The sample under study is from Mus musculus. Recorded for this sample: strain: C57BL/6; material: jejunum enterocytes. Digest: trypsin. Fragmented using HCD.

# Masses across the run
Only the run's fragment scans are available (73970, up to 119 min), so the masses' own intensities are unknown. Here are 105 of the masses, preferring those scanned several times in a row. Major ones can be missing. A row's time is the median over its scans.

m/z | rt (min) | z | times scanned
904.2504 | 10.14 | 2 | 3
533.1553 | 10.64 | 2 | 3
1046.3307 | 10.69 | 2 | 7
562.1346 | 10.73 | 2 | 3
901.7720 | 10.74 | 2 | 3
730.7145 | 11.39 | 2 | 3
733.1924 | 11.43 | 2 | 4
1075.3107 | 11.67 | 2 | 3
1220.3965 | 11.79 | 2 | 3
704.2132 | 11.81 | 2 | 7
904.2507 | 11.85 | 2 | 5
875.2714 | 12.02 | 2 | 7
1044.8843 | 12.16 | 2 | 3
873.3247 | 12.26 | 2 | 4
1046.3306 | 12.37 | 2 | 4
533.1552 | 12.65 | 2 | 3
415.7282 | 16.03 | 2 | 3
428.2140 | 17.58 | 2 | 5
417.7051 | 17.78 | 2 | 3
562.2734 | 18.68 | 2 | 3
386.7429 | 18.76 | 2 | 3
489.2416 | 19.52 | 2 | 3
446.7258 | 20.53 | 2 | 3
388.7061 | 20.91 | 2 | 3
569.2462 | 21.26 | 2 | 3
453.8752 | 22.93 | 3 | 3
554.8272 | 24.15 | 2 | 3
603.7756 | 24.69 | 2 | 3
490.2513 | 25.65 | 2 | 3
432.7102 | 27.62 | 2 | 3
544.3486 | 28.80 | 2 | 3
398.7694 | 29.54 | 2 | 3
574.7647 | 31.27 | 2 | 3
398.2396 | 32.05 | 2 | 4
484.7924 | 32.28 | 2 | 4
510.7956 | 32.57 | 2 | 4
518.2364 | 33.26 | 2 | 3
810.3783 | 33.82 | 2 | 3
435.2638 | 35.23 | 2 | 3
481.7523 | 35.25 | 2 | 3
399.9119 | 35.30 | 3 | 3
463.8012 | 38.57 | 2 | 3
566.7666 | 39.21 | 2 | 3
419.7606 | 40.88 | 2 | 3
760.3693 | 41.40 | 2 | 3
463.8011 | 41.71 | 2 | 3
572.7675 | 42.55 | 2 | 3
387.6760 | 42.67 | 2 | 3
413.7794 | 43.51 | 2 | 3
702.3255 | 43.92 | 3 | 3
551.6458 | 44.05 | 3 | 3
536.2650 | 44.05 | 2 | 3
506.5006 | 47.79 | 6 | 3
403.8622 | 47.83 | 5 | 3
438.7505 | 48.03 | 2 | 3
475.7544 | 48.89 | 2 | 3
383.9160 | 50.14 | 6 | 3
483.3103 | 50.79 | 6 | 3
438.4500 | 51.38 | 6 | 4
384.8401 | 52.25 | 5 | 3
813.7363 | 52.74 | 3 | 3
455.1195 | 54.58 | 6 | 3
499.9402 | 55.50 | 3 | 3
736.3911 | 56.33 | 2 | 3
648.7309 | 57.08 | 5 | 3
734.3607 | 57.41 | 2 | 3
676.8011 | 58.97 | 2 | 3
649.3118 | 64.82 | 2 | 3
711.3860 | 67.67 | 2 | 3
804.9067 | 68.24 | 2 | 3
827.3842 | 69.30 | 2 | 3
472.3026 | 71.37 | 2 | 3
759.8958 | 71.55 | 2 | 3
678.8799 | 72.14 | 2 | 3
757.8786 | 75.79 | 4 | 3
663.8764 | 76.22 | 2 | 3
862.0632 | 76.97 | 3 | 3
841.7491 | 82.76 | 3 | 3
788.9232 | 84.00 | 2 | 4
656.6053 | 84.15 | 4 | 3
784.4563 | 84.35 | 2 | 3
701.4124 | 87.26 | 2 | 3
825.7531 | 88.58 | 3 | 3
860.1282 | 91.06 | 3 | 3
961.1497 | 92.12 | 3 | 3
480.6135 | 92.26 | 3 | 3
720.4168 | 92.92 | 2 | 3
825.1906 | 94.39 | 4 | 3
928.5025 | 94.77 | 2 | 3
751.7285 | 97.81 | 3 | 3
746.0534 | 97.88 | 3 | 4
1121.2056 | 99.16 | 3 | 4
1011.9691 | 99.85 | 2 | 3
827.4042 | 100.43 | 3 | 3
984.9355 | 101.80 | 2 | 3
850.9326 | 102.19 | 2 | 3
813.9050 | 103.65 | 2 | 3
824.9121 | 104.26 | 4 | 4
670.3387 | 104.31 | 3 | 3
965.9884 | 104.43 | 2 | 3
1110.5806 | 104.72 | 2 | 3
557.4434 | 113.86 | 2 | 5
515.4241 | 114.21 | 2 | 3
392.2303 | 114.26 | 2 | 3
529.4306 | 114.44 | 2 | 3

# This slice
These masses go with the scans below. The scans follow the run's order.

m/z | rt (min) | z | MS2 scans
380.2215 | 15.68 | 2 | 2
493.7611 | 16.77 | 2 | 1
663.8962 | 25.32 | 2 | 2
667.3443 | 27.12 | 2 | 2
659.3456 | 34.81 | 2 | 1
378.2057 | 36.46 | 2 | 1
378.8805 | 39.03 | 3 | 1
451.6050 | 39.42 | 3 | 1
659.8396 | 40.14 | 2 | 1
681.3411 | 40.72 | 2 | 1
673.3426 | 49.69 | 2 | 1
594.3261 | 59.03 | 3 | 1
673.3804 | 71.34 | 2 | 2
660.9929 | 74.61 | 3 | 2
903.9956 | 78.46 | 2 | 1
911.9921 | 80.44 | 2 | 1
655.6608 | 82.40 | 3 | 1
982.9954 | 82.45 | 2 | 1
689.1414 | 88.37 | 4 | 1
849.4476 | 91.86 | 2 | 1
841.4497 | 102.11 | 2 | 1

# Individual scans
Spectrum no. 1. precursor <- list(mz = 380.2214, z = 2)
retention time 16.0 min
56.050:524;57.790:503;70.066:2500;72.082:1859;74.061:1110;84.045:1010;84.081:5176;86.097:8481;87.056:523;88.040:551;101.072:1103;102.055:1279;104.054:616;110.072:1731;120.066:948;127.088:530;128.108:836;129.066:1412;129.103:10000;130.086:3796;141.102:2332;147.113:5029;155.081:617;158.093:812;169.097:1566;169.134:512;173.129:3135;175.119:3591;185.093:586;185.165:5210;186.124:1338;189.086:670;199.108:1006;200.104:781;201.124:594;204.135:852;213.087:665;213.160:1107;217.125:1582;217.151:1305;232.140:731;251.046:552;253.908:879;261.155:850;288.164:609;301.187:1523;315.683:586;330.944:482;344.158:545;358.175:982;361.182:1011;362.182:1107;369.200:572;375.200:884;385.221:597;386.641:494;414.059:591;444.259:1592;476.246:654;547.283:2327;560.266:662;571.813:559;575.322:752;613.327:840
Assigned peaks:
147.113 → y1 +K
261.155 → y2 +N
375.200 → y3 +N
476.246 → y4 +T
547.283 → y5 +A
213.160 → b2 +IV
613.327 → b6
129.103 → y1-H2O
130.086 → y1-NH3
358.175 → y3-NH3
185.165 → a2
72.082 → V immonium
74.061 → T immonium
84.081 → K-NH3 immonium
86.097 → L/I immonium
87.056 → N immonium
Proposed sequence: IVATNNK - 98%

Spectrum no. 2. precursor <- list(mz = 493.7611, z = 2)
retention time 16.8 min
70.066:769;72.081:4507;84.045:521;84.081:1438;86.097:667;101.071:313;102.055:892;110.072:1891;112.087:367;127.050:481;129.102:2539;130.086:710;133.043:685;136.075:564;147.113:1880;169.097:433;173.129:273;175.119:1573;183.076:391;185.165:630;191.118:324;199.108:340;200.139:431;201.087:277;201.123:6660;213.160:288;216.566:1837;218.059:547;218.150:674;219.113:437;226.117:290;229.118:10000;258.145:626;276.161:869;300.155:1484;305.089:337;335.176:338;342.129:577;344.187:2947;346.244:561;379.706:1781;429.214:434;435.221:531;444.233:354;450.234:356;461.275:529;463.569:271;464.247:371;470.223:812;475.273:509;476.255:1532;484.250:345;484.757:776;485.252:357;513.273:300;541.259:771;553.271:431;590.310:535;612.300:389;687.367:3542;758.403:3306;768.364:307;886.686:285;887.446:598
Assigned peaks:
147.113 → y1 +K
218.150 → y2 +A
346.244 → y3 +K
461.275 → y4 +D
590.310 → y5 +E
687.367 → y6 +P
344.187 → y6++
758.403 → y7 +A
379.706 → y7++
887.446 → y8 +E
229.118 → b2 +VE
300.155 → b3 +A
129.102 → y1-H2O
130.086 → y1-NH3
200.139 → y2-H2O
435.221 → y8-H2O++
201.123 → a2
484.757 → p-H2O++
485.252 → p-NH3++
169.097 → int(AP)
183.076 → int(EA-H2O)
201.087 → int(EA)
342.129 → int(PED)
470.223 → int(PEDK)
541.259 → int(PEDKA)
70.066 → P immonium
72.081 → V immonium
84.045 → E-H2O immonium
84.081 → K-NH3 immonium
102.055 → E immonium
Proposed sequence: VEAPEDKAK - 99%

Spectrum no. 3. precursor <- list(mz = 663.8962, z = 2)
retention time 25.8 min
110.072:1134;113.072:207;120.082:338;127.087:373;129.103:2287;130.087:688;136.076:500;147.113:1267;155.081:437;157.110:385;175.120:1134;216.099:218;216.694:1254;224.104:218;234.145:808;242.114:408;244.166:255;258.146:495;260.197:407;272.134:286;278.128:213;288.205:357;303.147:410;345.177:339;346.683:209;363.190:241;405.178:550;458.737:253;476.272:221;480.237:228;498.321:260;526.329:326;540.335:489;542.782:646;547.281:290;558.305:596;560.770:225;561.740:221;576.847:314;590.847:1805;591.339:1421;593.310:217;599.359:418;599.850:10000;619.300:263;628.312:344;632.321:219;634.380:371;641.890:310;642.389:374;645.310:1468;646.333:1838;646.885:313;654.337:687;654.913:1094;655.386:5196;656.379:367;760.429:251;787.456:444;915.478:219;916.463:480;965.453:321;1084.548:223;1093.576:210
Assigned peaks:
147.113 → y1 +K
363.190 → y3 +SE
476.272 → y4 +L
787.456 → y7 +PLT
540.335 → b4
526.329 → b9++
590.847 → b10++ +E
129.103 → y1-H2O
130.087 → y1-NH3
258.146 → y2-H2O
345.177 → y3-H2O
576.847 → y10-H2O++
655.386 → p-NH3++
Proposed sequence: RLNRPLTLSEK - 98%

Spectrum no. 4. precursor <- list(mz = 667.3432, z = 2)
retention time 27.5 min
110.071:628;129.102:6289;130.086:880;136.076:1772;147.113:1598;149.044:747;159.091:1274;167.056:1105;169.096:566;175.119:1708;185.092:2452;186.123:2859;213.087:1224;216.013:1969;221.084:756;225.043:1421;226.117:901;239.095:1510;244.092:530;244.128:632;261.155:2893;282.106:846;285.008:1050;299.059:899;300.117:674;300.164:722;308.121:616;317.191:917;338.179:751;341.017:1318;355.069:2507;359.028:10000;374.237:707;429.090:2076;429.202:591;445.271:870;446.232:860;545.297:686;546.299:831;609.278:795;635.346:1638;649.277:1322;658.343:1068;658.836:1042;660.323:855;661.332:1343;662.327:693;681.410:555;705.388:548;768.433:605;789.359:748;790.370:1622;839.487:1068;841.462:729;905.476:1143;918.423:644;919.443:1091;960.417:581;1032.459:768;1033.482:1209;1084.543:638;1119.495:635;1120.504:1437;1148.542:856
Assigned peaks:
147.113 → y1 +K
261.155 → y2 +N
374.237 → y3 +I
445.271 → y4 +A
705.388 → y6 +M[Oxidation]L
905.476 → y8 +AE
1148.542 → y10 +NE
186.123 → b2 +GK
300.164 → b3 +N
429.202 → b4 +E
129.102 → y1-H2O
130.086 → y1-NH3
244.128 → y2-NH3
169.096 → b2-NH3
658.343 → p-H2O++
658.836 → p-NH3++
Proposed sequence: GKNEAEM[Oxidation]LAINK - 99%
Further peaks fit a co-eluting peptide: DPSNQEDVEAAR [z=2] - y1 175.119, b2 213.087, b3 300.117, y3 317.191, y4 446.232, y5 545.297, y6 660.323

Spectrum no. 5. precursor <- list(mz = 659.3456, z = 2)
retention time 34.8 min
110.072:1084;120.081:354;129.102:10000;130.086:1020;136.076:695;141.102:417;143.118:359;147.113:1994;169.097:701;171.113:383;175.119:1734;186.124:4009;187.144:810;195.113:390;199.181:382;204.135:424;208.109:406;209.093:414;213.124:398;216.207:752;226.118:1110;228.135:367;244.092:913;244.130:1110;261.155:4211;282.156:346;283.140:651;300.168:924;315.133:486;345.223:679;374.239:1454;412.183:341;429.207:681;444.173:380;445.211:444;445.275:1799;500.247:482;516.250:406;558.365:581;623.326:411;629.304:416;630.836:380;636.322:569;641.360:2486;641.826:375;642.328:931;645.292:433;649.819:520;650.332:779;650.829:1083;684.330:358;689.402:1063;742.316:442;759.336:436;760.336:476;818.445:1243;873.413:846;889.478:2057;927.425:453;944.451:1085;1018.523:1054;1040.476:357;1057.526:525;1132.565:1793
Relative to scan 4, the neutral mass is about 16.00 Da lighter. Recurring here: that scan's b2, b3, b4, y1, y2, y3 and y4. Shifted by that mass: that scan's y6 to 689.402, y8 to 889.478, y10 to 1132.565.
Assigned peaks:
147.113 → y1 +K
261.155 → y2 +N
374.239 → y3 +I
445.275 → y4 +A
558.365 → y5 +L
689.402 → y6 +M
818.445 → y7 +E
889.478 → y8 +A
1018.523 → y9 +E
1132.565 → y10 +N
630.836 → y11++ +K
186.124 → b2 +GK
300.168 → b3 +N
429.207 → b4 +E
500.247 → b5 +A
760.336 → b7 +EM
873.413 → b8 +L
944.451 → b9 +A
1057.526 → b10 +I
129.102 → y1-H2O
130.086 → y1-NH3
244.130 → y2-NH3
169.097 → b2-NH3
282.156 → b3-H2O
283.140 → b3-NH3
412.183 → b4-NH3
742.316 → b7-H2O
927.425 → b9-NH3
650.332 → p-H2O++
650.829 → p-NH3++
228.135 → int(IN)
244.092 → int(NE)
444.173 → int(NEAE)
445.211 → int(AEML)
Proposed sequence: GKNEAEMLAINK - 99%

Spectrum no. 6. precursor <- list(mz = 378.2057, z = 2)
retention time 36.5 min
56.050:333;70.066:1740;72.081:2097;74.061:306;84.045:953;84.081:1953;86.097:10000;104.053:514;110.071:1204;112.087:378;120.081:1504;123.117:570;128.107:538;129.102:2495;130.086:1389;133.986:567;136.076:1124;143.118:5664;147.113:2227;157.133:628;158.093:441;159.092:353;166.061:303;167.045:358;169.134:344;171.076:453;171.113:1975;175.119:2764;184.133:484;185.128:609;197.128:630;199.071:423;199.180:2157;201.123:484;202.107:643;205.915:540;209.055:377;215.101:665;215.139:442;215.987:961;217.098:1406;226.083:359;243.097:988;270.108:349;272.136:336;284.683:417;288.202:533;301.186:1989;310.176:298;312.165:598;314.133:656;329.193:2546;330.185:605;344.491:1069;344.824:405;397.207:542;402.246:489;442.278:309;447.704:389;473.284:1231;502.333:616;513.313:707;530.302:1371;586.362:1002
Assigned peaks:
175.119 → y1 +R
329.193 → y3 +PG
442.278 → y4 +I
513.313 → y5 +A
243.097 → b2 +[Delta:H(2)C(2)]-TD
314.133 → b3 +A
158.093 → y1-NH3
312.165 → y3-NH3
215.101 → a2
397.207 → int(DAIP)
70.066 → P immonium
74.061 → T immonium
86.097 → L/I immonium
112.087 → R-NH3 immonium
Proposed sequence: [Delta:H(2)C(2)]-TDAIPGR - 85%

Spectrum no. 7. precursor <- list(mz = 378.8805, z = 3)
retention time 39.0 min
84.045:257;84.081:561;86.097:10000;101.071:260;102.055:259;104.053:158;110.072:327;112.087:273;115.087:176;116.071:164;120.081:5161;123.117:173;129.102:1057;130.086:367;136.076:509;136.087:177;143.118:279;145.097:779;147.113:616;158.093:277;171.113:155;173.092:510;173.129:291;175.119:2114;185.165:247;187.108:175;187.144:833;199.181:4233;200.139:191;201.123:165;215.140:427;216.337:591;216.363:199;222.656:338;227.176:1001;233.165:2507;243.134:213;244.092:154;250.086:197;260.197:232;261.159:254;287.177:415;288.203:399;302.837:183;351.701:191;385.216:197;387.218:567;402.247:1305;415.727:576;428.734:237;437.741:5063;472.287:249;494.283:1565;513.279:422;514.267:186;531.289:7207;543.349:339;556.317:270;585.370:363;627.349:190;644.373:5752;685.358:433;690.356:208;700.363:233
Assigned peaks: none
Proposed sequence: unknown

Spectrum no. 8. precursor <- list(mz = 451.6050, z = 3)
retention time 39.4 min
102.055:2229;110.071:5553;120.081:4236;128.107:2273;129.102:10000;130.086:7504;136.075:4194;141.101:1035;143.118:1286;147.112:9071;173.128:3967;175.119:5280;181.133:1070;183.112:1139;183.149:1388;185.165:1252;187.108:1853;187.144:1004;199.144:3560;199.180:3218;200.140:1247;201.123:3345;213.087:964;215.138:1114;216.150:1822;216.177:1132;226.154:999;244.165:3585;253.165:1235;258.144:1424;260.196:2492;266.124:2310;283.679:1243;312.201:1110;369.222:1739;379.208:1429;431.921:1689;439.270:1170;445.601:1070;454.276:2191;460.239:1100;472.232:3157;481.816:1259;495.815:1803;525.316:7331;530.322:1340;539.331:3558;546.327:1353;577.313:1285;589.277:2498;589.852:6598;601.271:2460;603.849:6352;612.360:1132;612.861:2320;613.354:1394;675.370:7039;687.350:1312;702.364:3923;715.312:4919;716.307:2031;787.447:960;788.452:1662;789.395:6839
Against scan 3, this peptide measures about 26.02 Da heavier. Recurring here: scan 3's y1 and y7. Moved by the same mass, divided by the ion's charge: scan 3's b9++ to 539.331, b10++ to 603.849.
Assigned peaks:
147.112 → y1 +K
577.313 → y5
787.447 → y7 +PL
283.679 → b4++
439.270 → b7++ +PLT
495.815 → b8++ +L
539.331 → b9++ +S
603.849 → b10++ +E
129.102 → y1-H2O
130.086 → y1-NH3
258.144 → y2-H2O
530.322 → b9-H2O++
445.601 → p-H2O+++
102.055 → E immonium
Proposed sequence: [Delta:H(2)C(2)]-RLNRPLTLSEK - 80%

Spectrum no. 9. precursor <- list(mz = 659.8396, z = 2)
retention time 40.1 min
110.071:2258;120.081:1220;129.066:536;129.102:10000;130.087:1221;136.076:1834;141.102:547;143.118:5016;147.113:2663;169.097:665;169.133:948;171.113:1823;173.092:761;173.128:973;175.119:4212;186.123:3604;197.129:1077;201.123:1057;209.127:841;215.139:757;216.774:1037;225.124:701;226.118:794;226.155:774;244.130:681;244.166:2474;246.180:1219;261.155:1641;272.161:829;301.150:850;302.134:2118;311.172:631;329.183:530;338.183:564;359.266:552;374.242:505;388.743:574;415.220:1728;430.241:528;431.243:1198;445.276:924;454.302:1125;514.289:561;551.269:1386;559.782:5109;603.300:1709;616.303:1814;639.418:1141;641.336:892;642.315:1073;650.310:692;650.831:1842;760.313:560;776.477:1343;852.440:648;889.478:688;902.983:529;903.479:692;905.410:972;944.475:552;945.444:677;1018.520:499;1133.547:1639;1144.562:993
Compared with scan 5, the neutral mass is about 0.99 Da heavier. Recurring here: scan 5's b2, y1, y2, y3, y4, y8 and y9. Shifted by that mass: scan 5's b3 to 301.150, y10 to 1133.547.
Assigned peaks:
147.113 → y1 +K
261.155 → y2 +N
374.242 → y3 +I
445.276 → y4 +A
889.478 → y8
1018.520 → y9 +E
1133.547 → y10 +N[Deamidated]
186.123 → b2 +GK
301.150 → b3 +N[Deamidated]
129.102 → y1-H2O
130.087 → y1-NH3
244.130 → y2-NH3
169.097 → b2-NH3
650.831 → p-H2O++
Proposed sequence: GKN[Deamidated]EAEMLAINK - 99%

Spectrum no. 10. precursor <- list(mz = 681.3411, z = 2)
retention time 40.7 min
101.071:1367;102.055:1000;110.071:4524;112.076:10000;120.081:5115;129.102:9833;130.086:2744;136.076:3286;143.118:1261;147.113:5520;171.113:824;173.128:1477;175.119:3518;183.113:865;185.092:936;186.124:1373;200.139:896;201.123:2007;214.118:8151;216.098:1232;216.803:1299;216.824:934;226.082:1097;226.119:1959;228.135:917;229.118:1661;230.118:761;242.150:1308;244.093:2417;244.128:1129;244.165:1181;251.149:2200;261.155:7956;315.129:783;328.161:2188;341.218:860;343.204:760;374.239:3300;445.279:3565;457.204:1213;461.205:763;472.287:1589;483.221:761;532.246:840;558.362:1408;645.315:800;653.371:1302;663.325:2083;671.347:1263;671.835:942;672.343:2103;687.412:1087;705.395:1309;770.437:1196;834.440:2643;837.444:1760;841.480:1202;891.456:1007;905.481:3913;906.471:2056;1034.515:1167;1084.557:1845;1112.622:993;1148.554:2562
Relative to scan 4, the neutral mass is about 28.00 Da heavier. Shared peaks include that scan's y1, y2, y3, y4, y6, y8 and y10. Shifted by that mass: that scan's b2 to 214.118, b3 to 328.161, b4 to 457.204.
Assigned peaks:
147.113 → y1 +K
261.155 → y2 +N
374.239 → y3 +I
445.279 → y4 +A
558.362 → y5 +L
705.395 → y6 +M[Oxidation]
834.440 → y7 +E
905.481 → y8 +A
1034.515 → y9 +E
1148.554 → y10 +N
214.118 → b2 +GK[Formyl]
328.161 → b3 +N
457.204 → b4 +E
129.102 → y1-H2O
130.086 → y1-NH3
244.128 → y2-NH3
770.437 → y7-CH4SO
841.480 → y8-CH4SO
1084.557 → y10-CH4SO
186.124 → a2
315.129 → int(NEA)
461.205 → int(AEM[Oxidation]L)
102.055 → E immonium
Proposed sequence: GK[Formyl]NEAEM[Oxidation]LAINK - 70%; [Formyl]-GKNEAEM[Oxidation]LAINK - 20%
Too few site-determining ions to place the modification firmly.

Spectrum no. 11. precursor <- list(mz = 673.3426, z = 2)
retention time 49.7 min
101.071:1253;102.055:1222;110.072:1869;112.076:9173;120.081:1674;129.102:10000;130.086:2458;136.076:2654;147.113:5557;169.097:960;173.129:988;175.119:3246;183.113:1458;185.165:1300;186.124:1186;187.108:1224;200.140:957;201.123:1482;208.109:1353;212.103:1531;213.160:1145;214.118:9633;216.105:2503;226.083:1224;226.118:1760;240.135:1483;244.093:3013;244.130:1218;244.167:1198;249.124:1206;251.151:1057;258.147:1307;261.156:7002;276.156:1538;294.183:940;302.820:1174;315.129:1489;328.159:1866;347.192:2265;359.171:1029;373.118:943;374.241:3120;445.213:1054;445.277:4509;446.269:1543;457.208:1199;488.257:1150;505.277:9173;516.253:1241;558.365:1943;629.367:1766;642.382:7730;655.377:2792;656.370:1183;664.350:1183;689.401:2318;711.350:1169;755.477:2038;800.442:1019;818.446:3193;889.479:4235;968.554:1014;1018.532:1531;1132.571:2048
Relative to scan 5, the neutral mass is about 27.99 Da heavier. Recurring here: scan 5's y3, y4, y5, y6, y7, y8, y9 and y10. Moved by the same mass: scan 5's b2 to 214.118, b3 to 328.159, b4 to 457.208.
Assigned peaks:
147.113 → y1 +K
261.156 → y2 +N
374.241 → y3 +I
445.277 → y4 +A
558.365 → y5 +L
689.401 → y6 +M
818.446 → y7 +E
889.479 → y8 +A
1018.532 → y9 +E
1132.571 → y10 +N
214.118 → b2 +GK[Formyl]
328.159 → b3 +N
457.208 → b4 +E
129.102 → y1-H2O
130.086 → y1-NH3
244.130 → y2-NH3
800.442 → y7-H2O
186.124 → a2
664.350 → p-H2O++
315.129 → int(NEA)
445.213 → int(AEML)
102.055 → E immonium
Proposed sequence: GK[Formyl]NEAEMLAINK - 70%; [Formyl]-GKNEAEMLAINK - 20%
Too few site-determining ions to place the modification firmly.

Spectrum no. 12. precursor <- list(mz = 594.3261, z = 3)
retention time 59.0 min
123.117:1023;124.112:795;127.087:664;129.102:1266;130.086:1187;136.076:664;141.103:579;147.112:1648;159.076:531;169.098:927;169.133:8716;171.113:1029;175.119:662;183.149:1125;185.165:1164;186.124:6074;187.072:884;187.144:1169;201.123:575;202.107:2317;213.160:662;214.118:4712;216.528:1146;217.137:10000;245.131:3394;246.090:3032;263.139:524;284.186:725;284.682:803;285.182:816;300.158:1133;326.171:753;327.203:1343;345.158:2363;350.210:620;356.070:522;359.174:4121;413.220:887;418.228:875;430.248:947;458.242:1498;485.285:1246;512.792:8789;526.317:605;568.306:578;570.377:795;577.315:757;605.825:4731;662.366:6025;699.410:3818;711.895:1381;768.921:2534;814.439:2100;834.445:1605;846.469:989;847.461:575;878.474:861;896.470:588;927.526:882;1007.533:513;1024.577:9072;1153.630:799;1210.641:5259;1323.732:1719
Assigned peaks:
147.112 → y1 +K
570.377 → y5
699.410 → y6 +E
350.210 → y6++
814.439 → y7 +D
927.526 → y8 +I
1024.577 → y9 +P
512.792 → y9++
1153.630 → y10 +E
577.315 → y10++
1210.641 → y11 +G
605.825 → y11++
1323.732 → y12 +I
662.366 → y12++
711.895 → y13++ +V
768.921 → y14++ +N
834.445 → y15++ +M
245.131 → b2 +IM
359.174 → b3 +N
458.242 → b4 +V
129.102 → y1-H2O
130.086 → y1-NH3
568.306 → y10-H2O++
217.137 → a2
430.248 → a4
159.076 → int(GE-CO)
171.113 → int(IG)
185.165 → int(VI-CO)
186.124 → int(NV-CO)
187.072 → int(GE)
213.160 → int(VI)
214.118 → int(NV)
246.090 → int(MN)
326.171 → int(PID)
327.203 → int(NVI)
345.158 → int(MNV)
Proposed sequence: IMNVIGEPIDERGPIK - 99%

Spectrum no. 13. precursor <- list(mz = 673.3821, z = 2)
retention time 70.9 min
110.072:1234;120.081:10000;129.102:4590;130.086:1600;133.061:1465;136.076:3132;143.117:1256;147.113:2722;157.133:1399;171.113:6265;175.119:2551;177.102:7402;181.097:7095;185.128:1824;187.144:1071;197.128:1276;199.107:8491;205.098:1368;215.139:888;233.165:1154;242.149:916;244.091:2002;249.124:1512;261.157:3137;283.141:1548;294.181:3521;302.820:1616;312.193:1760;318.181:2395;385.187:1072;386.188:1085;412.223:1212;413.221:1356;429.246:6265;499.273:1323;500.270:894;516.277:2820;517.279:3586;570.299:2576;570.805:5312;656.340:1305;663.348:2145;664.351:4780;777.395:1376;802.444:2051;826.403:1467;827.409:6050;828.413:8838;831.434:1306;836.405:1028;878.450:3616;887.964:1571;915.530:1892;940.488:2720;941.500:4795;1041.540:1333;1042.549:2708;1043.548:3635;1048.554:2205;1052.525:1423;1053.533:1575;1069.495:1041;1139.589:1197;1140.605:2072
Assigned peaks:
175.119 → y1 +R
777.395 → y7
878.450 → y8 +T
1048.554 → y10 +GI
185.128 → b2 +LA
157.133 → a2
120.081 → F immonium
Proposed sequence: LAIGITANFVNGR - 90%

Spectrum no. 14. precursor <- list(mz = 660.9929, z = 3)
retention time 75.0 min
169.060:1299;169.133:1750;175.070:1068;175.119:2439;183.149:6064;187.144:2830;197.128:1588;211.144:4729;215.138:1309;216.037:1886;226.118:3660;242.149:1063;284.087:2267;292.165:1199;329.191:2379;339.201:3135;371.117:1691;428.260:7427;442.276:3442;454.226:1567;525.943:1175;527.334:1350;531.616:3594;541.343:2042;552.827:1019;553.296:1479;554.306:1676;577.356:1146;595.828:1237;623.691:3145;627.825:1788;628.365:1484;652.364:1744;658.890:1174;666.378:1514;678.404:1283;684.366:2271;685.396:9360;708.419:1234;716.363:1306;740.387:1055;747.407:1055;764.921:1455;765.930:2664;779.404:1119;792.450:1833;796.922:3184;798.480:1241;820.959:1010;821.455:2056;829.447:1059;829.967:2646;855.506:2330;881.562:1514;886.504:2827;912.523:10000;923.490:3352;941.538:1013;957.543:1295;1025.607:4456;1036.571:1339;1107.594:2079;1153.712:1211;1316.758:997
Assigned peaks:
175.119 → y1 +R
329.191 → y3 +GP
442.276 → y4 +L
541.343 → y5 +V
678.404 → y6 +H
792.450 → y7 +N
923.490 → y8 +M
1036.571 → y9 +I
554.306 → y10++ +A
627.825 → y11++ +M[Oxidation]
684.366 → y12++ +L
796.922 → y14++ +PQ
595.828 → y11-CH4SO++
652.364 → y12-CH4SO++
764.921 → y14-CH4SO++
169.060 → b2-H2O
284.087 → b3-H2O
371.117 → b4-H2O
339.201 → int(PQL)
Proposed sequence: EGDSPQLM[Oxidation]AIMNHVLGPR - 99%
Further peaks fit a co-eluting peptide: LPLQDVYKIGGIGTVPVGR [z=3] - b2 211.144, y4 428.260, b6 666.378, y7 685.396, y8 798.480, b7 829.447, y9 855.506, y10 912.523, b8 957.543, y11 1025.607, y13 1316.758

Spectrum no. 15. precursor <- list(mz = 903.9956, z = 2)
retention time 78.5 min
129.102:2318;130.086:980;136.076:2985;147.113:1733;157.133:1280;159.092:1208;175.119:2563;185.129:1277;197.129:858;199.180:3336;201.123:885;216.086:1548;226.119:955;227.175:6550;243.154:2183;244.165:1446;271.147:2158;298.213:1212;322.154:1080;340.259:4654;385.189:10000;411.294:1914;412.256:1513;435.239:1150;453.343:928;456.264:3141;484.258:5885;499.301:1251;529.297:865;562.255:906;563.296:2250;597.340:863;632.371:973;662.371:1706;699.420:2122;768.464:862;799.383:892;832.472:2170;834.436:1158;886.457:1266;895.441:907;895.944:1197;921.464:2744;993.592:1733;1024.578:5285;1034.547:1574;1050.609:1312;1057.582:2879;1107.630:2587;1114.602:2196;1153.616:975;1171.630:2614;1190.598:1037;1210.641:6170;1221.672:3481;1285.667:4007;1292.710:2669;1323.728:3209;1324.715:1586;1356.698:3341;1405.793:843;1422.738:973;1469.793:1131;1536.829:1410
Compared with scan 12, this peptide measures about 26.02 Da heavier. The peaks in common include scan 12's y1, y6, y9, y10, y11, y12, y12++ and y15++. Moved by the same mass: that scan's b2 to 271.147, b3 to 385.189, b4 to 484.258.
Assigned peaks:
147.113 → y1 +K
699.420 → y6
1024.578 → y9 +PID
1153.616 → y10 +E
1210.641 → y11 +G
1323.728 → y12 +I
662.371 → y12++
1536.829 → y14 +NV
834.436 → y15++ +M
271.147 → b2 +[Delta:H(2)C(2)]-IM
385.189 → b3 +N
484.258 → b4 +V
597.340 → b5 +I
129.102 → y1-H2O
130.086 → y1-NH3
243.154 → a2
456.264 → a4
Proposed sequence: [Delta:H(2)C(2)]-IMNVIGEPIDERGPIK - 85%

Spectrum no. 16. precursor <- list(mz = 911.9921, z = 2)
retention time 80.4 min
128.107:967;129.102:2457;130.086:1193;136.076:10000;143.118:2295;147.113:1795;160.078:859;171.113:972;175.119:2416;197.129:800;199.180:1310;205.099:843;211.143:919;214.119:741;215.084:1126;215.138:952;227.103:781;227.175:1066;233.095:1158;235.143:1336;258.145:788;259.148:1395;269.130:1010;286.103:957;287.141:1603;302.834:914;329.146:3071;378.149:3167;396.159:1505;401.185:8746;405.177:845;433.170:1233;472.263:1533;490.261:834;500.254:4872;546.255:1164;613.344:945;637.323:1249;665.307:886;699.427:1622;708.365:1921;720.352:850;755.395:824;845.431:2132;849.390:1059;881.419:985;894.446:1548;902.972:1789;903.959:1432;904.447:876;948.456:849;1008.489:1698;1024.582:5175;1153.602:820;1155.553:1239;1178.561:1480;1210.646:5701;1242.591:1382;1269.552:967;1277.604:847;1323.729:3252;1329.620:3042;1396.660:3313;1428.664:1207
Compared with scan 15, the neutral mass is about 15.99 Da heavier. Shared peaks include scan 15's y1, y6, y9, y11 and y12. Moved by the same mass: that scan's b2 to 287.141, b3 to 401.185, b4 to 500.254, b5 to 613.344.
Assigned peaks:
147.113 → y1 +K
699.427 → y6
1024.582 → y9 +PID
1210.646 → y11 +GE
1323.729 → y12 +I
287.141 → b2 +[Delta:H(2)C(2)]-IM[Oxidation]
401.185 → b3 +N
500.254 → b4 +V
613.344 → b5 +I
129.102 → y1-H2O
130.086 → y1-NH3
269.130 → b2-H2O
259.148 → a2
472.263 → a4
902.972 → p-H2O++
Proposed sequence: [Delta:H(2)C(2)]-IM[Oxidation]NVIGEPIDERGPIK - 90%

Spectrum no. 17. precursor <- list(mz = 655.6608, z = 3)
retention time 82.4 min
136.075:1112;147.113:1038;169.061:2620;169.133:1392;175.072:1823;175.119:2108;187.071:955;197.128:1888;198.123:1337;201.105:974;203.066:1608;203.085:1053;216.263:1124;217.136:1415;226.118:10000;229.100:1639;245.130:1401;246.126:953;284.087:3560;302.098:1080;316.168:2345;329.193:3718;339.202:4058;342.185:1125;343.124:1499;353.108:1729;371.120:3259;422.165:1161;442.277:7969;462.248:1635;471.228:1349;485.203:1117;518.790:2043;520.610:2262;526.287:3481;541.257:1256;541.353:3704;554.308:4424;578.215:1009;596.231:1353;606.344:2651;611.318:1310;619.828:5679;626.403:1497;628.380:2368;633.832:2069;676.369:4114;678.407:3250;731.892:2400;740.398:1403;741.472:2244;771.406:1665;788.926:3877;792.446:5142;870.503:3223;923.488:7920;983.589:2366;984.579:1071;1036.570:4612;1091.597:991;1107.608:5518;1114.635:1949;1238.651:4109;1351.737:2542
Compared with scan 14, this peptide measures about 16.00 Da lighter. The peaks in common include that scan's y1, y3, y4, y6, y7, y8, y9 and y10++. Shifted by that mass, divided by the ion's charge: scan 14's y11++ to 619.828, y12++ to 676.369, y14++ to 788.926.
Assigned peaks:
175.119 → y1 +R
329.193 → y3 +GP
442.277 → y4 +L
678.407 → y6 +HV
792.446 → y7 +N
923.488 → y8 +M
462.248 → y8++
1036.570 → y9 +I
518.790 → y9++
1107.608 → y10 +A
554.308 → y10++
1238.651 → y11 +M
619.828 → y11++
1351.737 → y12 +L
676.369 → y12++
740.398 → y13++ +Q
788.926 → y14++ +P
187.071 → b2 +EG
302.098 → b3 +D
611.318 → y11-NH3++
731.892 → y13-NH3++
169.061 → b2-H2O
284.087 → b3-H2O
371.120 → b4-H2O
596.231 → b6-H2O
175.072 → int(DS-CO)
198.123 → int(PQ-CO)
203.066 → int(DS)
203.085 → int(MA)
217.136 → int(LM-CO)
226.118 → int(PQ)
245.130 → int(LM)
316.168 → int(LMA)
339.202 → int(PQL)
Proposed sequence: EGDSPQLMAIMNHVLGPR - 99%
Further peaks fit a co-eluting peptide: VPMLELSVPGIR [z=2] - b2 197.128, y6 628.380, y8 870.503, y9 983.589, y10 1114.635

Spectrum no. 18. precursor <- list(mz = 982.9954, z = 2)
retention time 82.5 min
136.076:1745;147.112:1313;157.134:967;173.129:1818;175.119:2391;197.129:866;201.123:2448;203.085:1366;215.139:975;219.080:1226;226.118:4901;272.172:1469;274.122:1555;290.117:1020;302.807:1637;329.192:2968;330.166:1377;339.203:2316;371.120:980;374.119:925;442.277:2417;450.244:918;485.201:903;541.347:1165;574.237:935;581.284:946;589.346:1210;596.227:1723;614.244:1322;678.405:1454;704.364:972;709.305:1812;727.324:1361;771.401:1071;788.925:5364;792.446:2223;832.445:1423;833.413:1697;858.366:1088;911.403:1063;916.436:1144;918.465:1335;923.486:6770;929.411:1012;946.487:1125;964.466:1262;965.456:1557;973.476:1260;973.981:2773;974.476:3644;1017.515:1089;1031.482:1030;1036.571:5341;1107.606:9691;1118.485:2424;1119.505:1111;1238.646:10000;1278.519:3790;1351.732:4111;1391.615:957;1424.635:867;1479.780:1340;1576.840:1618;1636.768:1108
The same neutral mass as scan 17, in a different charge state and at about the same time. Recurring here: that scan's y6, y7, y8, y9, y10, y11, y12 and y14++.
Assigned peaks:
175.119 → y1 +R
272.172 → y2 +P
329.192 → y3 +G
442.277 → y4 +L
541.347 → y5 +V
678.405 → y6 +H
792.446 → y7 +N
923.486 → y8 +M
1036.571 → y9 +I
1107.606 → y10 +A
1238.646 → y11 +M
1351.732 → y12 +L
1479.780 → y13 +Q
1576.840 → y14 +P
788.925 → y14++
832.445 → y15++ +S
918.465 → y17++ +GD
614.244 → b6
727.324 → b7 +L
858.366 → b8 +M
929.411 → b9 +A
1424.635 → b13
1636.768 → b15 +VL
371.120 → b4-H2O
596.227 → b6-H2O
709.305 → b7-H2O
973.981 → p-H2O++
974.476 → p-NH3++
203.085 → int(MA)
226.118 → int(PQ)
339.203 → int(PQL)
Proposed sequence: EGDSPQLMAIMNHVLGPR - 90%

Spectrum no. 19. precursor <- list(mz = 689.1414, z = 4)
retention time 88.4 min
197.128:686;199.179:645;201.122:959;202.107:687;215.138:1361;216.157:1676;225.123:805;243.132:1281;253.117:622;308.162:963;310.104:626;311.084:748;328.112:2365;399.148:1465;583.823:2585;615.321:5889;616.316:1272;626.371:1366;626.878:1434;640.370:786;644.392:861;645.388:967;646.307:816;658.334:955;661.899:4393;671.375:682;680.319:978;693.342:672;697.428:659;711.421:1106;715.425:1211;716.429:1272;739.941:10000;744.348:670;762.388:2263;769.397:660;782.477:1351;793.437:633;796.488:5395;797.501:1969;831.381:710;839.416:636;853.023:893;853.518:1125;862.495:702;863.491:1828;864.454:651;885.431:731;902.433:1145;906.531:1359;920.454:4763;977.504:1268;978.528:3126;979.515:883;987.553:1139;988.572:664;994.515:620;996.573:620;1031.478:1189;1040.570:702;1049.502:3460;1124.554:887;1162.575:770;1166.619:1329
Assigned peaks:
615.321 → y6
308.162 → y6++
762.388 → y7 +F
920.454 → y9 +GT
1049.502 → y10 +E
1162.575 → y11 +L
711.421 → b6
626.371 → b12++
661.899 → b13++ +A
739.941 → b15++ +VG
796.488 → b16++ +L
853.023 → b17++ +L
996.573 → b20++ +EGT
902.433 → y9-H2O
1031.478 → y10-H2O
658.334 → y13-NH3++
201.122 → int(LS)
215.138 → int(LE-CO)
225.123 → int(LE-H2O)
243.132 → int(LE)
626.878 → b12++ 13C
853.518 → b17++ 13C
Proposed sequence: RPLRSTGVALSIAVGLLEGTFPNTGAR - 90%

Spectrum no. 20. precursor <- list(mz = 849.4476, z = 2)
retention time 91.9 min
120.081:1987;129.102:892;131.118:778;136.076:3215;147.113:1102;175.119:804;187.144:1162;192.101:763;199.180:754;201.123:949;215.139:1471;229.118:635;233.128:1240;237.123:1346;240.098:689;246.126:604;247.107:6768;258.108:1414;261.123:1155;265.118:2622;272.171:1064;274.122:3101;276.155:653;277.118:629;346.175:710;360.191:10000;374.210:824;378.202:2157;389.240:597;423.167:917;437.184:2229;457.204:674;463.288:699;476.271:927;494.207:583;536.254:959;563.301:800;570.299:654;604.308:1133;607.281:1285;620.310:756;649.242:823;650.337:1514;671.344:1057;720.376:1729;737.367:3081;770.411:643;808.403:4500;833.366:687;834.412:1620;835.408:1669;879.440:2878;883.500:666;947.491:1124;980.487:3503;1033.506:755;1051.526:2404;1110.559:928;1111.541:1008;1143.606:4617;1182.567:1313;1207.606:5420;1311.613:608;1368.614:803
Assigned peaks:
147.113 → y1 +K
570.299 → y4 +LM[Oxidation]Y
671.344 → y5 +T
834.412 → y6 +Y
947.491 → y7 +L
1110.559 → y8 +Y
1207.606 → y9 +P
604.308 → y9++
265.118 → b2 +YT
378.202 → b3 +L
129.102 → y1-H2O
770.411 → y6-CH4SO
1143.606 → y9-CH4SO
247.107 → b2-H2O
360.191 → b3-H2O
237.123 → a2
374.210 → int(LPY)
136.076 → Y immonium
835.408 → y6 13C
Proposed sequence: YTLLPYLYTLM[Oxidation]YK - 99%

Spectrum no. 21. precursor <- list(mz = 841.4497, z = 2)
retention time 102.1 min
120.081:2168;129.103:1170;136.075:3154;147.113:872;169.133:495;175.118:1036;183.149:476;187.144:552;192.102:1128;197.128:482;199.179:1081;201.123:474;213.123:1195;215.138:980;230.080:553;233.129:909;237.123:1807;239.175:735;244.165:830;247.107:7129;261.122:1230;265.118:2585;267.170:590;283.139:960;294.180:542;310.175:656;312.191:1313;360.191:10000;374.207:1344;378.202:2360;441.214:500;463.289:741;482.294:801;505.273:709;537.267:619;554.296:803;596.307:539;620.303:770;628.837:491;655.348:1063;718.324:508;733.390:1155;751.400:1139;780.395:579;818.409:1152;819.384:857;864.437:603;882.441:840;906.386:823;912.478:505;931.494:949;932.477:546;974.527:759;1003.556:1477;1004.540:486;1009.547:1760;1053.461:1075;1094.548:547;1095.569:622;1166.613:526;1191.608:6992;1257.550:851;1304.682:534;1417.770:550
Against scan 20, this peptide measures about 16.00 Da lighter. Recurring here: that scan's b2, b3 and y1. Moved by the same mass: scan 20's y4 to 554.296, y5 to 655.348, y6 to 818.409, y7 to 931.494, y8 to 1094.548.
Assigned peaks:
147.113 → y1 +K
310.175 → y2 +Y
441.214 → y3 +M
554.296 → y4 +L
655.348 → y5 +T
818.409 → y6 +Y
931.494 → y7 +L
1094.548 → y8 +Y
1191.608 → y9 +P
596.307 → y9++
1304.682 → y10 +L
1417.770 → y11 +L
265.118 → b2 +YT
378.202 → b3 +L
751.400 → b6 +LPY
129.103 → y1-H2O
537.267 → y4-NH3
247.107 → b2-H2O
360.191 → b3-H2O
733.390 → b6-H2O
1009.547 → b8-H2O
237.123 → a2
187.144 → int(TL-CO)
197.128 → int(TL-H2O)
215.138 → int(TL)
233.129 → int(PY-CO)
261.122 → int(PY)
374.207 → int(LPY)
136.075 → Y immonium
Proposed sequence: YTLLPYLYTLMYK - 99%

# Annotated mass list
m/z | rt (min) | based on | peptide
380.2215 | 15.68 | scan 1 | IVATNNK
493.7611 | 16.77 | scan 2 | VEAPEDKAK
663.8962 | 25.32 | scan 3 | RLNRPLTLSEK
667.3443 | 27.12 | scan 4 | GKNEAEM[Oxidation]LAINK
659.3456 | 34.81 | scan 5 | GKNEAEMLAINK
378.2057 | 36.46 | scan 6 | [Delta:H(2)C(2)]-TDAIPGR
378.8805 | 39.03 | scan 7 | unknown
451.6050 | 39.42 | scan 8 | [Delta:H(2)C(2)]-RLNRPLTLSEK (uncertain)
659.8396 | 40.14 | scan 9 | GKN[Deamidated]EAEMLAINK
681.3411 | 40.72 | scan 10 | GK[Formyl]NEAEM[Oxidation]LAINK (site uncertain)
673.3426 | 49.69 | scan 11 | GK[Formyl]NEAEMLAINK (site uncertain)
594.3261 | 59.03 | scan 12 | IMNVIGEPIDERGPIK
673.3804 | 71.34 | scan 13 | LAIGITANFVNGR
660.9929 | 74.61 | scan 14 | EGDSPQLM[Oxidation]AIMNHVLGPR
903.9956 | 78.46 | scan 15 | [Delta:H(2)C(2)]-IMNVIGEPIDERGPIK
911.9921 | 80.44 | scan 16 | [Delta:H(2)C(2)]-IM[Oxidation]NVIGEPIDERGPIK
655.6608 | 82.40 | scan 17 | EGDSPQLMAIMNHVLGPR
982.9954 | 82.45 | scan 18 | EGDSPQLMAIMNHVLGPR
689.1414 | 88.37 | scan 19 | RPLRSTGVALSIAVGLLEGTFPNTGAR
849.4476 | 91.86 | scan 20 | YTLLPYLYTLM[Oxidation]YK
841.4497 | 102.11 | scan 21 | YTLLPYLYTLMYK